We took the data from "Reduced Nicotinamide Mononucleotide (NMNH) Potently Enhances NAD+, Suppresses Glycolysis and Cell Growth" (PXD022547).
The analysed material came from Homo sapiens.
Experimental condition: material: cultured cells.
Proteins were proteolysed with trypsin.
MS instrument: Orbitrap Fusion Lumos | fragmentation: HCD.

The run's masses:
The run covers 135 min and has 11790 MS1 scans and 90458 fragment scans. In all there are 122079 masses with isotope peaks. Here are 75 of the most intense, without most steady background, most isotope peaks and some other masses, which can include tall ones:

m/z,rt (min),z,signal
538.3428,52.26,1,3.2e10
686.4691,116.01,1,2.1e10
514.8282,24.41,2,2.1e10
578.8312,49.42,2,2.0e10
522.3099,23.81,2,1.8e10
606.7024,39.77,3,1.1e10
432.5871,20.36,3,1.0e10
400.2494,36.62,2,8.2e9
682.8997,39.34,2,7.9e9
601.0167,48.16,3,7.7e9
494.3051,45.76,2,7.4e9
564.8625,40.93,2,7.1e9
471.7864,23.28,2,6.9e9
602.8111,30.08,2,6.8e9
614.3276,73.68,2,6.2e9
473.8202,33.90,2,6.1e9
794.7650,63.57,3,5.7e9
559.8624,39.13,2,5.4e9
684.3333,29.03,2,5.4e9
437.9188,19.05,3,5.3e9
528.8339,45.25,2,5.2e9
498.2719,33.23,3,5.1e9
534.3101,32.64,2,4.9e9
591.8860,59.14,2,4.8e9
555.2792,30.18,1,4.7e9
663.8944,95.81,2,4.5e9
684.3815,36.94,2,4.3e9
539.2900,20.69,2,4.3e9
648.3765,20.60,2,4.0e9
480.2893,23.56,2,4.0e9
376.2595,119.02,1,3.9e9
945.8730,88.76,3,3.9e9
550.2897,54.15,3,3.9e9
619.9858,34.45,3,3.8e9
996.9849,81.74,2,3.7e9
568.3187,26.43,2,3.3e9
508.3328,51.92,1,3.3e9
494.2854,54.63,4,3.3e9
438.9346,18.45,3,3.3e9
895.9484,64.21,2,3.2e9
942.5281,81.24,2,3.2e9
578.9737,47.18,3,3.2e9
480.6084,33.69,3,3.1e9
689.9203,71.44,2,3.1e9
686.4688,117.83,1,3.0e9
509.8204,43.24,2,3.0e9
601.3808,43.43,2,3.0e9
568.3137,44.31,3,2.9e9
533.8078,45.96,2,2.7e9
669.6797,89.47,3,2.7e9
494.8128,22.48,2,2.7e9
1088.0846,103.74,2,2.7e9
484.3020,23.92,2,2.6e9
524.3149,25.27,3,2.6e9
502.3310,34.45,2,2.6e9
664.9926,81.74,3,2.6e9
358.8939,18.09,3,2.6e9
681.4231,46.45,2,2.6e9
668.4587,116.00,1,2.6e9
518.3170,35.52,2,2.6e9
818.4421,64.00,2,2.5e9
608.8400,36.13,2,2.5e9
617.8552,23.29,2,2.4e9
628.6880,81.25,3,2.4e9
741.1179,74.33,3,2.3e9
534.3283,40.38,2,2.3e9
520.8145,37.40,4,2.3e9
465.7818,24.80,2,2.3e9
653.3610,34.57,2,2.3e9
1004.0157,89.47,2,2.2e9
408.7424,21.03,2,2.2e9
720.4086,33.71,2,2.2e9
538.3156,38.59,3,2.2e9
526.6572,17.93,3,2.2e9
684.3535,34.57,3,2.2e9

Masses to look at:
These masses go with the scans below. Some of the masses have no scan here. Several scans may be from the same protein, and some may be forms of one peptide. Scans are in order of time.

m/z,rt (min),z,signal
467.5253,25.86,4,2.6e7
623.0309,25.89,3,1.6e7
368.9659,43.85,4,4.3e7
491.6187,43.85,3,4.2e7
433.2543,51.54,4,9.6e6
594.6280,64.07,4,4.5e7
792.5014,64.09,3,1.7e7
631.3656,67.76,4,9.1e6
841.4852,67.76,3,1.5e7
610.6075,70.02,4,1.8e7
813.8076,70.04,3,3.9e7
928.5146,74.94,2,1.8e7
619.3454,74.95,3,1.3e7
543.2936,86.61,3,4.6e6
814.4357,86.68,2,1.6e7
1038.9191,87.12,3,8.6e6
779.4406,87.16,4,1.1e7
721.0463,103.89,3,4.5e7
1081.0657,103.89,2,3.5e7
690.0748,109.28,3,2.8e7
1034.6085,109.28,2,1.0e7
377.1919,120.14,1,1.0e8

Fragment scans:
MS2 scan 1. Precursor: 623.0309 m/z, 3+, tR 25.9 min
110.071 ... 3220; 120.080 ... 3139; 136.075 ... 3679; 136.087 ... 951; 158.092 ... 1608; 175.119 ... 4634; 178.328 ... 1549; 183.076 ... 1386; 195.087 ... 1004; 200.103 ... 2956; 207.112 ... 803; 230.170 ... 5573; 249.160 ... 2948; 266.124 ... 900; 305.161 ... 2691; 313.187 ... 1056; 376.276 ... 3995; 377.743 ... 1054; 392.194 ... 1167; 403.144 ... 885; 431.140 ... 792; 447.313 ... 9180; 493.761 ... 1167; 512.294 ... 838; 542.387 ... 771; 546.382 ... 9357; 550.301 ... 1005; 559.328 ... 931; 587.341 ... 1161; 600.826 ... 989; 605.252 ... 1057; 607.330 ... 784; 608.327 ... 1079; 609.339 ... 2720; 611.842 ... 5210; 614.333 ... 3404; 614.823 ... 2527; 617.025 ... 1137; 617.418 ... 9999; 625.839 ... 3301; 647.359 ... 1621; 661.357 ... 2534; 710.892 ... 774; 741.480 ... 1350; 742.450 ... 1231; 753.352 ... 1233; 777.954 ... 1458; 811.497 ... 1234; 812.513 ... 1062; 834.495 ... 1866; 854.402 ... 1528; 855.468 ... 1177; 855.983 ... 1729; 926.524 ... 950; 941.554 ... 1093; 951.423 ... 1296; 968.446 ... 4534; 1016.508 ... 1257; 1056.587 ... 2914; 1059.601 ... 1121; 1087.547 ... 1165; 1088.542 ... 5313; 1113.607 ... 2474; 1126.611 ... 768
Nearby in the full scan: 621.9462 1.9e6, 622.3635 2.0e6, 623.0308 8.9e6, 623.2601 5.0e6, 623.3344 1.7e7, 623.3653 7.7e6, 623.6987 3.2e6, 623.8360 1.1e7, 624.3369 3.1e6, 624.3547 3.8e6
Annotated peaks: y1 = 376.28, y2 = 447.31, y3 = 546.38, y4 = 617.42, y5^2+ = 377.74, y6 = 811.50, y7 = 926.52, y9 = 1126.61, y11^2+ = 777.95, y12^2+ = 834.50, b2 = 200.10, b3 = 313.19, b5 = 741.48, b6 = 812.51, b7 = 941.55, b8 = 1056.59, b9 = 1113.61, b10^2+ = 625.84, b11^2+ = 661.36, b12^2+ = 710.89, b2-17 = 183.08, precursor-18^3+ = 617.03, GH internal = 195.09, GHA internal = 266.12, LAK(tmt) internal = 542.39, imm H = 110.07, intact tag = 230.17
Ranking:
1) AQLAK(tmt)AEDGHAVAK(tmt), firm

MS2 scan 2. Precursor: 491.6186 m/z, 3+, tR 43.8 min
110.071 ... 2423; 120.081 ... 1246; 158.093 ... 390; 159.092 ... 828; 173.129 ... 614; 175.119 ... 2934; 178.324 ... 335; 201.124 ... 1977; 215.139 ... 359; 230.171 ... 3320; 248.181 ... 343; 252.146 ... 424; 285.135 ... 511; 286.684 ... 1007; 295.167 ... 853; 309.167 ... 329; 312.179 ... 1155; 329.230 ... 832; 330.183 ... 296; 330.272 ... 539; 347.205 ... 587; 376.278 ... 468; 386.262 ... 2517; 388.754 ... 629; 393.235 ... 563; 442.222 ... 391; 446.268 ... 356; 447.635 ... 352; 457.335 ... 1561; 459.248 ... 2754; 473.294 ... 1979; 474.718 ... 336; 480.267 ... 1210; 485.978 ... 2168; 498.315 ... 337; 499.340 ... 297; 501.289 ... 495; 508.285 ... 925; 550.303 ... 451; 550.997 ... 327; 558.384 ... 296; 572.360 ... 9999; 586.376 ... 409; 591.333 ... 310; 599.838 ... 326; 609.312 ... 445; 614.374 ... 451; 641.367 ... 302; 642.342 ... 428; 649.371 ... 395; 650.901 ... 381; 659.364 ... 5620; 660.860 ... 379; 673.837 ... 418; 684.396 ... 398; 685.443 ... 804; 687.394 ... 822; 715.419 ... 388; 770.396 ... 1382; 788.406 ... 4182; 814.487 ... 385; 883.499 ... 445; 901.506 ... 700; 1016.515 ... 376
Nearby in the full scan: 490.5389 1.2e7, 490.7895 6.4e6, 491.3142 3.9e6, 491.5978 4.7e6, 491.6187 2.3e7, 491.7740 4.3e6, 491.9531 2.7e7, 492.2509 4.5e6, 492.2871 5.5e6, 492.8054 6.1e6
Annotated peaks: y1 = 175.12, y2 = 312.18, y3 = 459.25, y5 = 659.36, y5^2+ = 330.18, y6 = 788.41, y8 = 1016.52, y9^2+ = 687.39, b2 = 457.34, b3 = 572.36, b3^2+ = 286.68, b4 = 685.44, b5 = 814.49, y1-17 = 158.09, y3-17 = 442.22, y5-17 = 642.34, y6-18 = 770.40, b6-18 = 883.50, SL-28 internal = 173.13, SL internal = 201.12, FH internal = 285.14, K(tmt)D internal = 473.29, K(tmt)DL internal = 586.38, K(tmt)DLE internal = 715.42, imm H = 110.07, imm F = 120.08, intact tag = 230.17
Ranking:
1) VK(tmt)DLESLFHR, firm

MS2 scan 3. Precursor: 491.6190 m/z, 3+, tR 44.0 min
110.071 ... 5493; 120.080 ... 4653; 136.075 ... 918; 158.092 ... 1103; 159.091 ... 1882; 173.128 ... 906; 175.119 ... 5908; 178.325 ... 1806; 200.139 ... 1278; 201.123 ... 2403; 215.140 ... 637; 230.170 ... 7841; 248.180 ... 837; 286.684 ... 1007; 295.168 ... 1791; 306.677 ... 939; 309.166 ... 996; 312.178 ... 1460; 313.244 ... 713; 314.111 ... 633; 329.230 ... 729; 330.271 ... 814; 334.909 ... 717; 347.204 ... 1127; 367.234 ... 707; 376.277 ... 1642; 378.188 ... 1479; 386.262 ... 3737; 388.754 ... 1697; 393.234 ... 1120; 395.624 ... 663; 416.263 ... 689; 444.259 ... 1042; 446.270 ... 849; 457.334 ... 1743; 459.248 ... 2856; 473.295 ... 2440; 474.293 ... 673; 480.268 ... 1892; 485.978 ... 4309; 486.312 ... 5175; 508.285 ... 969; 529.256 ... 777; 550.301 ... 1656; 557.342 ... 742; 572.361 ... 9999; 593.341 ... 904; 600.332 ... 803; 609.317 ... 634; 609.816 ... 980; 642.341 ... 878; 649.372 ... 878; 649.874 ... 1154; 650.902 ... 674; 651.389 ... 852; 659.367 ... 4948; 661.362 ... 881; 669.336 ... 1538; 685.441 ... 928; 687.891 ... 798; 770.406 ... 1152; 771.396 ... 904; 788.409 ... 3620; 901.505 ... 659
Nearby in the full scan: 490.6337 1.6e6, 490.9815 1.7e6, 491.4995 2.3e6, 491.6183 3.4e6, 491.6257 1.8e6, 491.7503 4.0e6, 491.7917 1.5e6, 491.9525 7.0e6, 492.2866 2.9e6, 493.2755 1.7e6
Same precursor as scan 2 and at about the same time. The peaks in common include scan 2's b3, b3^2+, b4, y1, y2, y3, y5 and y6.
Annotated peaks: y1 = 175.12, y2 = 312.18, y3 = 459.25, y5 = 659.37, y6 = 788.41, b2 = 457.33, b3 = 572.36, b3^2+ = 286.68, b4 = 685.44, b6 = 901.51, b9^2+ = 649.87, y1-17 = 158.09, y5-17 = 642.34, y6-18 = 770.41, SL-28 internal = 173.13, SL internal = 201.12, K(tmt)D internal = 473.30, imm H = 110.07, imm F = 120.08, intact tag = 230.17
Ranking:
1) VK(tmt)DLESLFHR, firm

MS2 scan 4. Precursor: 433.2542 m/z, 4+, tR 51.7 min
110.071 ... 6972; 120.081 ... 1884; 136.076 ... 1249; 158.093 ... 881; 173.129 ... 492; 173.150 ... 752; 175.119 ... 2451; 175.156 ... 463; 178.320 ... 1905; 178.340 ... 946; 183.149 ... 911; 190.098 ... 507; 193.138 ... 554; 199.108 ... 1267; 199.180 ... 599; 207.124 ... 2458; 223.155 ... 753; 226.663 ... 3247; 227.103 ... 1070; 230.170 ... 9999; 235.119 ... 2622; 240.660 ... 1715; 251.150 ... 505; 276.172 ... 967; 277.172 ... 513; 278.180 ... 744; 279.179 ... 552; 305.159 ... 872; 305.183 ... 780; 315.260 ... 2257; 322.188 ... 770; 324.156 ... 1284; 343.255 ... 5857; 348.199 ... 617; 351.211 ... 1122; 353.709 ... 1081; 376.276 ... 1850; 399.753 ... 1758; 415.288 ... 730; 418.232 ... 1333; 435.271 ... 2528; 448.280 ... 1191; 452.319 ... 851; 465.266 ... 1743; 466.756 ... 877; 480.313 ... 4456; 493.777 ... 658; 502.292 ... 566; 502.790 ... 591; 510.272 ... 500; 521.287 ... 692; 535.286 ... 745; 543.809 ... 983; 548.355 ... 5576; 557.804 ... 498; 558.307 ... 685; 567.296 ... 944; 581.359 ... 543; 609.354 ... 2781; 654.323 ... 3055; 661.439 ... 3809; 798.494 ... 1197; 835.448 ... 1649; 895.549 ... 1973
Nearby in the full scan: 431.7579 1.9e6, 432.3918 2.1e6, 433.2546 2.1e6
Annotated peaks: y1 = 175.12, y2 = 322.19, y3 = 435.27, y4 = 548.36, y5 = 661.44, y6 = 798.49, y6^2+ = 399.75, y7 = 895.55, y7^2+ = 448.28, b1 = 343.26, b2 = 480.31, b2^2+ = 240.66, b3 = 609.35, b3^2+ = 305.18, b4^2+ = 353.71, b5 = 835.45, b5^2+ = 418.23, b6^2+ = 466.76, b7^2+ = 535.29, y1-17 = 158.09, y2-17 = 305.16, a1 = 315.26, a2 = 452.32, a3 = 581.36, EP-28 internal = 199.11, PH-28 internal = 207.12, HI-28 internal = 223.16, EP internal = 227.10, PH internal = 235.12, HI internal = 251.15, PEP internal = 324.16, imm H = 110.07, imm F = 120.08, intact tag = 230.17
Ranking:
1) (tmt)-IHEPEPHILLFR, firm

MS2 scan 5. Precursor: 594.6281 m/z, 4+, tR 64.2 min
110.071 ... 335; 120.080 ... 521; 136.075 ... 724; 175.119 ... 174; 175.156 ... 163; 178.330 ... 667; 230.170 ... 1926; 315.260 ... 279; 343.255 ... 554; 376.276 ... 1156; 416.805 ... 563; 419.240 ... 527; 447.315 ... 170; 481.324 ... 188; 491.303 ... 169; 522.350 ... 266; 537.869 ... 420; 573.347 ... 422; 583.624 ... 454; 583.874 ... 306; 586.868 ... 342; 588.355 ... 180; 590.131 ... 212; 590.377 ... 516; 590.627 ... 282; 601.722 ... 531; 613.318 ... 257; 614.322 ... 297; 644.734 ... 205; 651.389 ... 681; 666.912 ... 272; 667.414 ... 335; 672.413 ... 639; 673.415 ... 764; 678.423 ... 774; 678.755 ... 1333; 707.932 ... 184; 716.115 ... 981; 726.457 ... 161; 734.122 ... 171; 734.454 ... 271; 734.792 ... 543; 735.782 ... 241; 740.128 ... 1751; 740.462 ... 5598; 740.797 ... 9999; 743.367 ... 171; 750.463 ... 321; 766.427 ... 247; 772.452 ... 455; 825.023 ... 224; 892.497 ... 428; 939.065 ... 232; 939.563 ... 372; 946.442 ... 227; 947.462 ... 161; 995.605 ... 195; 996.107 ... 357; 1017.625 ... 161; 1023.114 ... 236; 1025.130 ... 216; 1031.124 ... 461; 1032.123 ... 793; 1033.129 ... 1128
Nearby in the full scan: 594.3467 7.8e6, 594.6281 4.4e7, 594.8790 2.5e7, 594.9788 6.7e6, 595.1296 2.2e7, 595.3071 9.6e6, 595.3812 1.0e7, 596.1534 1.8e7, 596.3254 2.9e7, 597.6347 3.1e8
Annotated peaks: y1 = 376.28, y3^2+ = 416.81, y4^2+ = 481.32, y5^2+ = 537.87, y7^2+ = 666.91, y9^3+ = 601.72, y10^3+ = 644.73, y11^3+ = 678.42, b1 = 343.26, b3 = 573.35, b5^2+ = 522.35, b6^2+ = 586.87, b7^2+ = 651.39, b8^2+ = 707.93, b9^2+ = 772.45, b11^3+ = 667.41, a1 = 315.26, precursor-18^4+ = 590.13, precursor-17^4+ = 590.38, intact tag = 230.17, precursor-17^4+ iso1 = 590.63, y11^3+ iso1 = 678.76
Ranking:
1) (tmt)-ITELK(tmt)EEIEVK(tmt)K(tmt), firm

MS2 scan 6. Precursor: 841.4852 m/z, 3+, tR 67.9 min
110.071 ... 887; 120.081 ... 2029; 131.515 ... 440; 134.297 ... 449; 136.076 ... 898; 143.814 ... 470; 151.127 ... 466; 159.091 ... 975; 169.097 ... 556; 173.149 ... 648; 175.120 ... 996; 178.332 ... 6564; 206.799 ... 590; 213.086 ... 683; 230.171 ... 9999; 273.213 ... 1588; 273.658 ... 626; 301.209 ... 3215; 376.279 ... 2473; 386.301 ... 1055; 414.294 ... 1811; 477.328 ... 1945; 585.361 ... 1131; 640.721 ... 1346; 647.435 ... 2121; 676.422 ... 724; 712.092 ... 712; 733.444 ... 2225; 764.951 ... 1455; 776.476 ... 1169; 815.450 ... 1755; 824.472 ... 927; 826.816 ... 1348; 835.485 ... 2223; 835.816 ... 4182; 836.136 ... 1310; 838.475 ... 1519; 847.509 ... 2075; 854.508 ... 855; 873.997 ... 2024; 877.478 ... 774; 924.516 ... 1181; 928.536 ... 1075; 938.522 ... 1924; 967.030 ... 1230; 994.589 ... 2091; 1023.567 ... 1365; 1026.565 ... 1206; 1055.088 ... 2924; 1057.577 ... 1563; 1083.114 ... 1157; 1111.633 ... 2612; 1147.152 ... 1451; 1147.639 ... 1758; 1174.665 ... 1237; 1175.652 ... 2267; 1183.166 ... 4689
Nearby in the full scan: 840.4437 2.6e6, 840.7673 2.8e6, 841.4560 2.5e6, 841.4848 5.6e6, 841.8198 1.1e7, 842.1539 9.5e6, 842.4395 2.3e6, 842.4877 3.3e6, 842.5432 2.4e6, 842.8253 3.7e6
Annotated peaks: y1 = 376.28, y2 = 477.33, y4 = 647.44, y5 = 776.48, y6 = 847.51, y7 = 994.59, y8^2+ = 676.42, y9^2+ = 733.44, y11^2+ = 854.51, y14^2+ = 1026.57, y15^2+ = 1055.09, y16^2+ = 1111.63, b1 = 301.21, b2 = 414.29, b4 = 585.36, b6 = 815.45, b7 = 928.54, b8 = 1057.58, b10^2+ = 764.95, b11^2+ = 838.48, b12^2+ = 874.00, b13^2+ = 938.52, b14^2+ = 967.03, b15^2+ = 1023.57, a1 = 273.21, a2 = 386.30, precursor-18^3+ = 835.49, precursor-17^3+ = 835.82, imm F = 120.08, intact tag = 230.17
Ranking:
1) (tmt)-AIGNTELENK(tmt)FAEGITK(tmt), firm

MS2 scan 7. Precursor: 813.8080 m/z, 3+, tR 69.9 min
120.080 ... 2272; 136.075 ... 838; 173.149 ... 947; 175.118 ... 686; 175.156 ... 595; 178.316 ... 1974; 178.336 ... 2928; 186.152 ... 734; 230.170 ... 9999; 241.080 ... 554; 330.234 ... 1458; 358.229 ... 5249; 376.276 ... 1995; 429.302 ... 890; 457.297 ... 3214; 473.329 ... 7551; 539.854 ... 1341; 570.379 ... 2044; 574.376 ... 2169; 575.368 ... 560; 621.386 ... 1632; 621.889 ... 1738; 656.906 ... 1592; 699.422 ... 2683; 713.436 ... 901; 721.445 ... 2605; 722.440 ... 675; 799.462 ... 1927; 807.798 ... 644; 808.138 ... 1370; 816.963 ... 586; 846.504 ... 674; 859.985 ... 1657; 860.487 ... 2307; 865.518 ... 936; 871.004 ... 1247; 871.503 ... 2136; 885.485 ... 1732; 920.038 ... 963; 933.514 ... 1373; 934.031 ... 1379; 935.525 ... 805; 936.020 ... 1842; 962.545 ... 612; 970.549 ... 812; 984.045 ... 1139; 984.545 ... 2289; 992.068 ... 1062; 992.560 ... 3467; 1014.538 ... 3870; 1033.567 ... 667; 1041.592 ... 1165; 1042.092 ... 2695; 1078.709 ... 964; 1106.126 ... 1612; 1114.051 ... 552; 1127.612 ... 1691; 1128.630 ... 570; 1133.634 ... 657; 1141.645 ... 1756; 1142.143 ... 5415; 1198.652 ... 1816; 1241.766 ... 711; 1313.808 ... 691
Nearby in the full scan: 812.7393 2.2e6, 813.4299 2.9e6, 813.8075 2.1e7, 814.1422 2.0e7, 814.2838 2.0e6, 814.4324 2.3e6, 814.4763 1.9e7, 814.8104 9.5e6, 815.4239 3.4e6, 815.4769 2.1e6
Annotated peaks: y1 = 376.28, y2 = 473.33, y3 = 574.38, y4 = 721.45, y5 = 1078.71, y5^2+ = 539.85, y6 = 1241.77, y6^2+ = 621.39, y7^2+ = 656.91, y8^2+ = 713.44, y11^2+ = 871.00, y12^2+ = 935.53, y13^2+ = 992.07, y14^2+ = 1041.59, b1 = 358.23, b2 = 457.30, b3 = 570.38, b4 = 699.42, b6 = 885.49, b7 = 1014.54, b8 = 1127.61, b9 = 1198.65, b11^2+ = 859.99, b12^2+ = 933.51, b13^2+ = 984.05, a1 = 330.23, a2 = 429.30, precursor-18^3+ = 807.80, precursor-17^3+ = 808.14, imm F = 120.08, imm Y = 136.08, intact tag = 230.17, y6^2+ iso1 = 621.89, b11^2+ iso1 = 860.49, y11^2+ iso1 = 871.50, b13^2+ iso1 = 984.55, y14^2+ iso1 = 1042.09
Ranking:
1) (tmt)-QVLEGEEIAYK(tmt)FTPK(tmt), firm

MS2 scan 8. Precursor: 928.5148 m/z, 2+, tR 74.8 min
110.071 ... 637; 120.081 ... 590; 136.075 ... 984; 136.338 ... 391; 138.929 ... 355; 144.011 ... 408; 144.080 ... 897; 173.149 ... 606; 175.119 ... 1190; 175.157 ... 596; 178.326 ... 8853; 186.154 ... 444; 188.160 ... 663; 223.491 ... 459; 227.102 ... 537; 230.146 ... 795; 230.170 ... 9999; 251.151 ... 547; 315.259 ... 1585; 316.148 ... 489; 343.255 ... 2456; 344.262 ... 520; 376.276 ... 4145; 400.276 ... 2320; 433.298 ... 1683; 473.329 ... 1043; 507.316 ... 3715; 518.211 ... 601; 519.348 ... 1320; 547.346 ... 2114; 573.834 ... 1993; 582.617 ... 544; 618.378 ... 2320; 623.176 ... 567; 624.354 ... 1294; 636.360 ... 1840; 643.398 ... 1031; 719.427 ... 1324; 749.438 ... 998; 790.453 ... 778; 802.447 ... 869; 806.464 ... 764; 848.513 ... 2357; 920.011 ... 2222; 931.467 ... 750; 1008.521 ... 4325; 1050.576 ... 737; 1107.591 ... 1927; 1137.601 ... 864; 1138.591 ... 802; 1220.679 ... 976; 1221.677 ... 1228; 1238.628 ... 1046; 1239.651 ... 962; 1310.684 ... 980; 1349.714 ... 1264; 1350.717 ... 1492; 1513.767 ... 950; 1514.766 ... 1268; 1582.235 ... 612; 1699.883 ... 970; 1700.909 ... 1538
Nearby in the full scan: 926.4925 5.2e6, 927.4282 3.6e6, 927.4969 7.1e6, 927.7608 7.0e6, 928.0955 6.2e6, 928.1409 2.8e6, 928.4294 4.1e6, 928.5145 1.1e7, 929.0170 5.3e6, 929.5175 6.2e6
Annotated peaks: y1 = 376.28, y2 = 507.32, y3 = 636.36, y4 = 749.44, y5 = 848.51, y7 = 1050.58, y8 = 1137.60, y12 = 1513.77, b1 = 343.26, b2 = 400.28, b3 = 547.35, b4 = 618.38, b5 = 719.43, b6 = 806.46, b8 = 1008.52, b9 = 1107.59, b10 = 1220.68, b11 = 1349.71, a1 = 315.26, a3 = 519.35, precursor-17^2+ = 920.01, imm F = 120.08, intact tag = 230.17, b10 iso1 = 1221.68, b11 iso1 = 1350.72, y12 iso1 = 1514.77
Ranking:
1) (tmt)-LGFATSSDVIEMK(tmt), firm

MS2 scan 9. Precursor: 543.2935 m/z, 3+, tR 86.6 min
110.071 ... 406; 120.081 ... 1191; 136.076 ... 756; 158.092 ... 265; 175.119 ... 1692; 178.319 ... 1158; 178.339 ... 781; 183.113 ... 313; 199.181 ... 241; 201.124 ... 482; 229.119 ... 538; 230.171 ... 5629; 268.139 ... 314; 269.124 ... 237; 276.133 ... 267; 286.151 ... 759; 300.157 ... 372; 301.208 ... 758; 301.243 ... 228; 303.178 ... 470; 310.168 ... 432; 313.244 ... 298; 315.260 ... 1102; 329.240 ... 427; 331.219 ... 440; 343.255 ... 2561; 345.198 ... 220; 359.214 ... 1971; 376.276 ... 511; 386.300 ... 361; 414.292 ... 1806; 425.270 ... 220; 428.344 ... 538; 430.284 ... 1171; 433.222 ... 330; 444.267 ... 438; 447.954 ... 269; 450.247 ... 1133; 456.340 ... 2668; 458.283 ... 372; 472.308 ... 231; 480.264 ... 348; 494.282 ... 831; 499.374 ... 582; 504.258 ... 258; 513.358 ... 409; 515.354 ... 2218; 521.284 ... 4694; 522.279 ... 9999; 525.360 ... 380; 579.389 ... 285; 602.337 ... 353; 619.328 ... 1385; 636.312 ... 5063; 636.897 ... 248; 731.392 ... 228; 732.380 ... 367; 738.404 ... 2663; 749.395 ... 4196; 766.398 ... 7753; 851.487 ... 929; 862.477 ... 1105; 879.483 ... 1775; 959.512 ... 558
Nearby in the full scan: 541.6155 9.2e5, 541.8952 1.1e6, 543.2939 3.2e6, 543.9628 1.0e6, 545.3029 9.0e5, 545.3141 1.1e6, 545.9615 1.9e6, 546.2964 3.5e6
Annotated peaks: y1 = 175.12, y2 = 303.18, y3 = 450.25, y4 = 521.28, y5 = 636.31, y6 = 749.40, y7 = 862.48, b1 = 359.21, b2 = 522.28, b3 = 619.33, b4 = 766.40, b5 = 879.48, y1-17 = 158.09, y2-17 = 286.15, y3-17 = 433.22, a1 = 331.22, a2 = 494.28, a4 = 738.40, a5 = 851.49, LD-28 internal = 201.12, LD internal = 229.12, FQ internal = 276.13, LDA internal = 300.16, imm F = 120.08, imm Y = 136.08, intact tag = 230.17
Ranking:
1) (tmt)-EYPFILDAFQR, firm

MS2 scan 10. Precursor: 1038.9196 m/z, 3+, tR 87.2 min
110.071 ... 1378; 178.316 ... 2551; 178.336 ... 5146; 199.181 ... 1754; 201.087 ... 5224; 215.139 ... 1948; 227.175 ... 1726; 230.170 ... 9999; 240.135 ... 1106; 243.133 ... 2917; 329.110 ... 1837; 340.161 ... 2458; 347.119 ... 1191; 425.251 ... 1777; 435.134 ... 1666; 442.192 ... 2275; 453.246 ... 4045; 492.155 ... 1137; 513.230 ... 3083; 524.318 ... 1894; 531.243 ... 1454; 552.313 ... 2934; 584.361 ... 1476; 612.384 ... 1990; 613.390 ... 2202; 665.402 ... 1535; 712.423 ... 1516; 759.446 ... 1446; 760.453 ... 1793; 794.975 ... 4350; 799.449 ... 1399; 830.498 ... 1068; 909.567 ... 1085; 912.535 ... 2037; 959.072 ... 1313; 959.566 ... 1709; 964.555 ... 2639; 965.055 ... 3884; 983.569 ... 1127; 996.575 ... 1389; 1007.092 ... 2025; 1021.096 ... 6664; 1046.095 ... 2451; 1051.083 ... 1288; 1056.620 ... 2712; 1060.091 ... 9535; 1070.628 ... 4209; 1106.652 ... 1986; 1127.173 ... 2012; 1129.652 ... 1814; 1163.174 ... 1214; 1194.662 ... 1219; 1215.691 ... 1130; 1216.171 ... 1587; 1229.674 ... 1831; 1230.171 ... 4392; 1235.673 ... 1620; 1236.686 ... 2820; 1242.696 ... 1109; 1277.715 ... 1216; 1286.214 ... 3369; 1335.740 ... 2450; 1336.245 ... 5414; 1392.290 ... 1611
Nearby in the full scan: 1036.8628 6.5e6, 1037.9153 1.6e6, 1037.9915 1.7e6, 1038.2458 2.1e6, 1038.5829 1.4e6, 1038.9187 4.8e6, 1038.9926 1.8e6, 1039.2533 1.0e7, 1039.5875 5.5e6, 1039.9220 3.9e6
Annotated peaks: y11 = 996.58, b4 = 347.12, b6 = 531.24, b16^2+ = 1060.09, b21^2+ = 1229.67, b22^2+ = 1286.21, b23^2+ = 1335.74, b24^2+ = 1392.29, y2-18 = 201.09, b4-18 = 329.11, b5-18 = 442.19, b6-18 = 513.23, b16-18^2+ = 1051.08, b22-17^2+ = 1277.72, PGGGA internal = 340.16, PGGGAL internal = 453.25, PEK(tmt) internal = 584.36, TK(tmt)PG internal = 613.39, PEK(tmt)Q internal = 712.42, PEK(tmt)QS internal = 799.45, PEK(tmt)QSL internal = 912.54, intact tag = 230.17, b21^2+ iso1 = 1230.17, b23^2+ iso1 = 1336.25
Ranking:
1) SDGSLAPEK(tmt)QSLFATK(tmt)PGGGALVLLEA, good

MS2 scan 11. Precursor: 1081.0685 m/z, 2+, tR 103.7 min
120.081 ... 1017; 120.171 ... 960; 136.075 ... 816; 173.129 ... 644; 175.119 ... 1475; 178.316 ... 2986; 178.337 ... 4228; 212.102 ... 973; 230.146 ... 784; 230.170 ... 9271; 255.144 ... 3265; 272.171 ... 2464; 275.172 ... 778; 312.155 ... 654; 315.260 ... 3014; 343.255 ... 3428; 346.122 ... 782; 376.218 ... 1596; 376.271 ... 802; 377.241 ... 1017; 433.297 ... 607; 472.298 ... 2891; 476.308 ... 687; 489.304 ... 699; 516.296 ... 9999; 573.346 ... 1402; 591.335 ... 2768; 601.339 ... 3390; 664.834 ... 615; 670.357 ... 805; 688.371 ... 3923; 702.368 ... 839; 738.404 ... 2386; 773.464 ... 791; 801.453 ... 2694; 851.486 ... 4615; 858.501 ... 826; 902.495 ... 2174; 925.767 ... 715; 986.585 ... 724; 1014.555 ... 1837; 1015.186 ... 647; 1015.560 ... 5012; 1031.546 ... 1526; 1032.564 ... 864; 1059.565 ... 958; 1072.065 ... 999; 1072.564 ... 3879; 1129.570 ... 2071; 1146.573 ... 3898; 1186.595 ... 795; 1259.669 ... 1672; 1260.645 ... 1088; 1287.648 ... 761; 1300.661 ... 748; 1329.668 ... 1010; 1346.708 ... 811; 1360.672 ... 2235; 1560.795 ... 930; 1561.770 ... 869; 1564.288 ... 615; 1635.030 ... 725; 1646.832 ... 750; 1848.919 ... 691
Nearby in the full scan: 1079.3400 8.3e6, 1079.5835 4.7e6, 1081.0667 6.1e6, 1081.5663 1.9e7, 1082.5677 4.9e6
Annotated peaks: y1 = 175.12, y2 = 272.17, y4 = 516.30, y6 = 702.37, y9 = 1015.56, y12 = 1360.67, y14 = 1560.80, b1 = 343.26, b2 = 472.30, b3 = 601.34, b4 = 688.37, b5 = 801.45, b6 = 902.50, b7 = 1031.55, b8 = 1146.57, b9 = 1259.67, y2-17 = 255.14, b4-18 = 670.36, a1 = 315.26, a3 = 573.35, a5 = 773.46, precursor-18^2+ = 1072.07, precursor-17^2+ = 1072.56, EES internal = 346.12, intact tag = 230.17
Ranking:
1) (tmt)-IEESITEDLSLADLMPR, firm

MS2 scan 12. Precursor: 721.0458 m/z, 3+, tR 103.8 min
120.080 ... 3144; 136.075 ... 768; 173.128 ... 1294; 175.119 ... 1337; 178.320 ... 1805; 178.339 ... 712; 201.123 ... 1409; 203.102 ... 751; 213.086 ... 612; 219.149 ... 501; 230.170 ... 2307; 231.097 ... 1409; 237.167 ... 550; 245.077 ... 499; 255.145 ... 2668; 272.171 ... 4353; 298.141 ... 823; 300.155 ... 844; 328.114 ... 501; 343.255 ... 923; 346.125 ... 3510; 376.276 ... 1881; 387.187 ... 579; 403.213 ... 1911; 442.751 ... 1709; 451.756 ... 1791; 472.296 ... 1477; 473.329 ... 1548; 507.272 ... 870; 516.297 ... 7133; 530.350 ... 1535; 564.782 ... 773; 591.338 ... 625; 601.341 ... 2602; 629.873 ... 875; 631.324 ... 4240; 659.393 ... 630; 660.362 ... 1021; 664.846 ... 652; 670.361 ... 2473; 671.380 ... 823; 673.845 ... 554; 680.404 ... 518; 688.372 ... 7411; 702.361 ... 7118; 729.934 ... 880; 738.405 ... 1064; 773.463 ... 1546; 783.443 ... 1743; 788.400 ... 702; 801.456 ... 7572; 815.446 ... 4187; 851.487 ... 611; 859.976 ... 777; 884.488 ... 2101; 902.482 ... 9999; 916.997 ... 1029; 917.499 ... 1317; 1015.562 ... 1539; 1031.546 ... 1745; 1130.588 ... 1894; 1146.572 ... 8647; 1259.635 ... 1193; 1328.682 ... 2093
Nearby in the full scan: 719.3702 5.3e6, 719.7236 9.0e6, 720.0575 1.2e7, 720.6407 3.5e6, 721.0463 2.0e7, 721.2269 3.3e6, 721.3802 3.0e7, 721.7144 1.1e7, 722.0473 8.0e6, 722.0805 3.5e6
The same neutral mass as scan 11, in a different charge state and at about the same time. Recurring here: that scan's b5, b7, b8, y1, y2, y4, y6 and y9.
Annotated peaks: y1 = 175.12, y2 = 272.17, y3 = 403.21, y4 = 516.30, y5 = 631.32, y6 = 702.36, y7 = 815.45, y8 = 902.48, y9 = 1015.56, y10 = 1130.59, b1 = 343.26, b2 = 472.30, b3 = 601.34, b4 = 688.37, b5 = 801.46, b7 = 1031.55, b8 = 1146.57, y2-17 = 255.15, b4-18 = 670.36, b5-18 = 783.44, b6-18 = 884.49, b10-18 = 1328.68, a5 = 773.46, SI-28 internal = 173.13, SI internal = 201.12, TE-28 internal = 203.10, TE-18 internal = 213.09, TE internal = 231.10, ED internal = 245.08, LAD internal = 300.16, EES-18 internal = 328.11, EES internal = 346.13, SLAD internal = 387.19, intact tag = 230.17
Ranking:
1) (tmt)-IEESITEDLSLADLMPR, firm

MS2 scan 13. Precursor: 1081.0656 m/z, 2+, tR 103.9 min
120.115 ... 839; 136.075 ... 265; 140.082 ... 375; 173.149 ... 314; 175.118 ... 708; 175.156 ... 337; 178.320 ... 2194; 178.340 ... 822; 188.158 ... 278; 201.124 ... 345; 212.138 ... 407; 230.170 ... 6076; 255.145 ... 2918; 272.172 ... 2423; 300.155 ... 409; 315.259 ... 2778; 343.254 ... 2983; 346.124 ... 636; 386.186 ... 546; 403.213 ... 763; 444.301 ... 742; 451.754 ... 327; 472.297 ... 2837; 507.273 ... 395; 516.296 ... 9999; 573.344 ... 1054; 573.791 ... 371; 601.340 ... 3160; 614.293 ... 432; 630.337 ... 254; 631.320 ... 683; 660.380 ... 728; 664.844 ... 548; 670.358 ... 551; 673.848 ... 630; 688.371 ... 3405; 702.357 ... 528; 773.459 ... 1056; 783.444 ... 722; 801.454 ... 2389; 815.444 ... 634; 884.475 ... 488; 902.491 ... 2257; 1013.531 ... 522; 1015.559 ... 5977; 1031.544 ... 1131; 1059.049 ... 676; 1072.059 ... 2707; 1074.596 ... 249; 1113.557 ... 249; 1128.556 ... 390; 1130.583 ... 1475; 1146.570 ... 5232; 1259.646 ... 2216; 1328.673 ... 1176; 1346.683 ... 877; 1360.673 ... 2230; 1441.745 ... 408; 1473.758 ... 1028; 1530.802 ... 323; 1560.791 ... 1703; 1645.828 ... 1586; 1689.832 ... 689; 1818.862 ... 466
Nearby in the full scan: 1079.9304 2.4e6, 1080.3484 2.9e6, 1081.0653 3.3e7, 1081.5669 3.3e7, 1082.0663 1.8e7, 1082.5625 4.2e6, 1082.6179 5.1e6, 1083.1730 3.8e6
The same neutral mass as scan 12, at another charge and at about the same time. Recurring here: scan 12's y2, y3, y4, y5, y6, y7, y9 and y10.
Annotated peaks: y1 = 175.12, y2 = 272.17, y3 = 403.21, y4 = 516.30, y5 = 631.32, y6 = 702.36, y7 = 815.44, y9 = 1015.56, y10 = 1130.58, y12 = 1360.67, y13 = 1473.76, y14 = 1560.79, y15 = 1689.83, y16 = 1818.86, b1 = 343.25, b2 = 472.30, b3 = 601.34, b4 = 688.37, b5 = 801.45, b6 = 902.49, b7 = 1031.54, b8 = 1146.57, b9 = 1259.65, b10 = 1346.68, b12 = 1530.80, b13 = 1645.83, y2-17 = 255.15, y3-17 = 386.19, y5-17 = 614.29, y8-18 = 884.48, y10-17 = 1113.56, b4-18 = 670.36, b5-18 = 783.44, b7-18 = 1013.53, b8-18 = 1128.56, b10-18 = 1328.67, b11-18 = 1441.75, a1 = 315.26, a2 = 444.30, a3 = 573.34, a5 = 773.46, precursor-18^2+ = 1072.06, SI internal = 201.12, LAD internal = 300.16, EES internal = 346.12, intact tag = 230.17
Ranking:
1) (tmt)-IEESITEDLSLADLMPR, firm

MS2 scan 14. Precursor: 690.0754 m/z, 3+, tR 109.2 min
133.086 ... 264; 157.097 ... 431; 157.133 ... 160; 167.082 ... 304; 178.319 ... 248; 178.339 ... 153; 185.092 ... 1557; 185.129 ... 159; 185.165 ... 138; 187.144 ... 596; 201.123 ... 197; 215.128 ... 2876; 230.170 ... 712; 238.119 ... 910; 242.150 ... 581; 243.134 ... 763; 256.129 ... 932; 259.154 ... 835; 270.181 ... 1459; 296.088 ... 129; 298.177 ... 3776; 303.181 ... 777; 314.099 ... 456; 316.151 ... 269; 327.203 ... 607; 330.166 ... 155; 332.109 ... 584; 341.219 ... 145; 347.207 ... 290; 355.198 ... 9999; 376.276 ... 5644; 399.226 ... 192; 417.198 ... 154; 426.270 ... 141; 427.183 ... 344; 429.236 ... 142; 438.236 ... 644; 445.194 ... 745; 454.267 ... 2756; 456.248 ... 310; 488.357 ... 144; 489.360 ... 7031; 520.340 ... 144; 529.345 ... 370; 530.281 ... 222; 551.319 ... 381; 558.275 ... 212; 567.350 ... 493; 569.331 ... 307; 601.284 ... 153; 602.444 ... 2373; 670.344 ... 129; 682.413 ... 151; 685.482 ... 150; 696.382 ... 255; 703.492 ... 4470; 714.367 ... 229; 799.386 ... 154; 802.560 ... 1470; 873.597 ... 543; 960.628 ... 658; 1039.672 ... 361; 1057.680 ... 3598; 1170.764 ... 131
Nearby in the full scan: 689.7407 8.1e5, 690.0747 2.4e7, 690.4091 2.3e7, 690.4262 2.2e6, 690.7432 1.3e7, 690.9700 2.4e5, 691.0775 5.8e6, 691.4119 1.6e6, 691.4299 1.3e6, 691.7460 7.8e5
Annotated peaks: y1 = 376.28, y2 = 489.36, y3 = 602.44, y4 = 703.49, y5 = 802.56, y6 = 873.60, y7 = 960.63, y8 = 1057.68, y8^2+ = 529.35, y9 = 1170.76, b2 = 185.09, b3 = 298.18, b4 = 355.20, b5 = 454.27, b6 = 567.35, y4-18 = 685.48, y8-18 = 1039.67, y8-18^2+ = 520.34, b2-18 = 167.08, a2 = 157.10, a3 = 270.18, a4 = 327.20, a5 = 426.27, AL-28 internal = 157.13, AL internal = 185.13, VT internal = 201.12, PSA-18 internal = 238.12, ALG internal = 242.15, LE internal = 243.13, PSA internal = 256.13, ESD-18 internal = 314.10, SDL internal = 316.15, LES internal = 330.17, ESD internal = 332.11, ALGV internal = 341.22, GVLE internal = 399.23, VLES internal = 429.24, LESD internal = 445.19, PSAVT internal = 456.25, PSAVTL internal = 569.33, intact tag = 230.17
Ranking:
1) (ac)-AALGVLESDLPSAVTLLK(tmt), firm

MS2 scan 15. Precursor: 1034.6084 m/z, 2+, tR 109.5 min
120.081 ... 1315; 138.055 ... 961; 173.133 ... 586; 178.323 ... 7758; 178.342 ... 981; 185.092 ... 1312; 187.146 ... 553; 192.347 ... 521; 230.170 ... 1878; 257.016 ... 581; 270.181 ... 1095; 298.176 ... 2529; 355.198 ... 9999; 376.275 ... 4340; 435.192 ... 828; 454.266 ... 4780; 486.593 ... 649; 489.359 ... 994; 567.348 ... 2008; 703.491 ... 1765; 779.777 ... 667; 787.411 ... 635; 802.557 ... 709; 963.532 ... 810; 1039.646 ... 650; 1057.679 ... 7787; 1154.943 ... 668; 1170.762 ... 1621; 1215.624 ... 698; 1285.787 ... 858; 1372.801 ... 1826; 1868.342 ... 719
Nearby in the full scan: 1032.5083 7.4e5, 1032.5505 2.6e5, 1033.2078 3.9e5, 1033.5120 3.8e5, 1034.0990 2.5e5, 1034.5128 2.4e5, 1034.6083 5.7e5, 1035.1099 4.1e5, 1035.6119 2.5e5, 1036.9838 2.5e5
Same neutral mass as scan 14, in a different charge state and at about the same time. Recurring here: that scan's b5, b6, y1, y2, y4, y5, y8 and y9.
Annotated peaks: y1 = 376.28, y2 = 489.36, y4 = 703.49, y5 = 802.56, y8 = 1057.68, y9 = 1170.76, y10 = 1285.79, b2 = 185.09, b3 = 298.18, b4 = 355.20, b5 = 454.27, b6 = 567.35, a3 = 270.18, intact tag = 230.17
Ranking:
1) (ac)-AALGVLESDLPSAVTLLK(tmt), firm

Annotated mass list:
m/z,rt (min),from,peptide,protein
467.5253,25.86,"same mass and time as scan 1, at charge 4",AQLAK(tmt)AEDGHAVAK(tmt),LMNB2
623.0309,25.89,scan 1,AQLAK(tmt)AEDGHAVAK(tmt),LMNB2
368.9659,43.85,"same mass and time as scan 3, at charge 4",VK(tmt)DLESLFHR,LMNB2
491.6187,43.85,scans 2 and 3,VK(tmt)DLESLFHR,LMNB2
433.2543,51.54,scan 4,(tmt)-IHEPEPHILLFR,CKS1B (or a close relative)
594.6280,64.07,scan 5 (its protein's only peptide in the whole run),(tmt)-ITELK(tmt)EEIEVK(tmt)K(tmt),PFDN4 (rests on one peptide)
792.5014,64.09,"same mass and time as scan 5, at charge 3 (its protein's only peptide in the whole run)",(tmt)-ITELK(tmt)EEIEVK(tmt)K(tmt),PFDN4 (rests on one peptide)
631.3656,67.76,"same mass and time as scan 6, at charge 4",(tmt)-AIGNTELENK(tmt)FAEGITK(tmt),MTREX
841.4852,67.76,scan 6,(tmt)-AIGNTELENK(tmt)FAEGITK(tmt),MTREX
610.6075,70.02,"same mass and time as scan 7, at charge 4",(tmt)-QVLEGEEIAYK(tmt)FTPK(tmt),LMNB2
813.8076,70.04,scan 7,(tmt)-QVLEGEEIAYK(tmt)FTPK(tmt),LMNB2
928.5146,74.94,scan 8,(tmt)-LGFATSSDVIEMK(tmt),MTREX
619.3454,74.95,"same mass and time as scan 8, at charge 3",(tmt)-LGFATSSDVIEMK(tmt),MTREX
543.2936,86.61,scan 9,(tmt)-EYPFILDAFQR,MTREX
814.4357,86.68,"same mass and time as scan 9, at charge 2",(tmt)-EYPFILDAFQR,MTREX
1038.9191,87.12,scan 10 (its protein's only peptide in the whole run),SDGSLAPEK(tmt)QSLFATK(tmt)PGGGALVLLEA,GALK2 (rests on one peptide)
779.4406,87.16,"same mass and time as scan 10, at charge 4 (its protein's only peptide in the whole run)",SDGSLAPEK(tmt)QSLFATK(tmt)PGGGALVLLEA,GALK2 (rests on one peptide)
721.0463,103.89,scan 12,(tmt)-IEESITEDLSLADLMPR,MTREX
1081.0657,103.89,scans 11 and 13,(tmt)-IEESITEDLSLADLMPR,MTREX
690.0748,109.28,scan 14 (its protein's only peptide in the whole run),(ac)-AALGVLESDLPSAVTLLK(tmt),NGDN (rests on one peptide)
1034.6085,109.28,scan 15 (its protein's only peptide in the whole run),(ac)-AALGVLESDLPSAVTLLK(tmt),NGDN (rests on one peptide)
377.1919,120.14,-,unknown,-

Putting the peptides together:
- Scans 1, 2, 3 and 7: 3 peptides of Lamin-B2 (LMNB2, Q03252). These scans cover residues 149-158, 182-195 and 506-520 of its 620 residues.
- Scans 6, 8, 9, 11, 12 and 13: 4 peptides of Exosome RNA helicase MTR4 (MTREX, P42285). These scans cover residues 82-98, 135-145, 861-873 and 1013-1029 of its 1042 residues.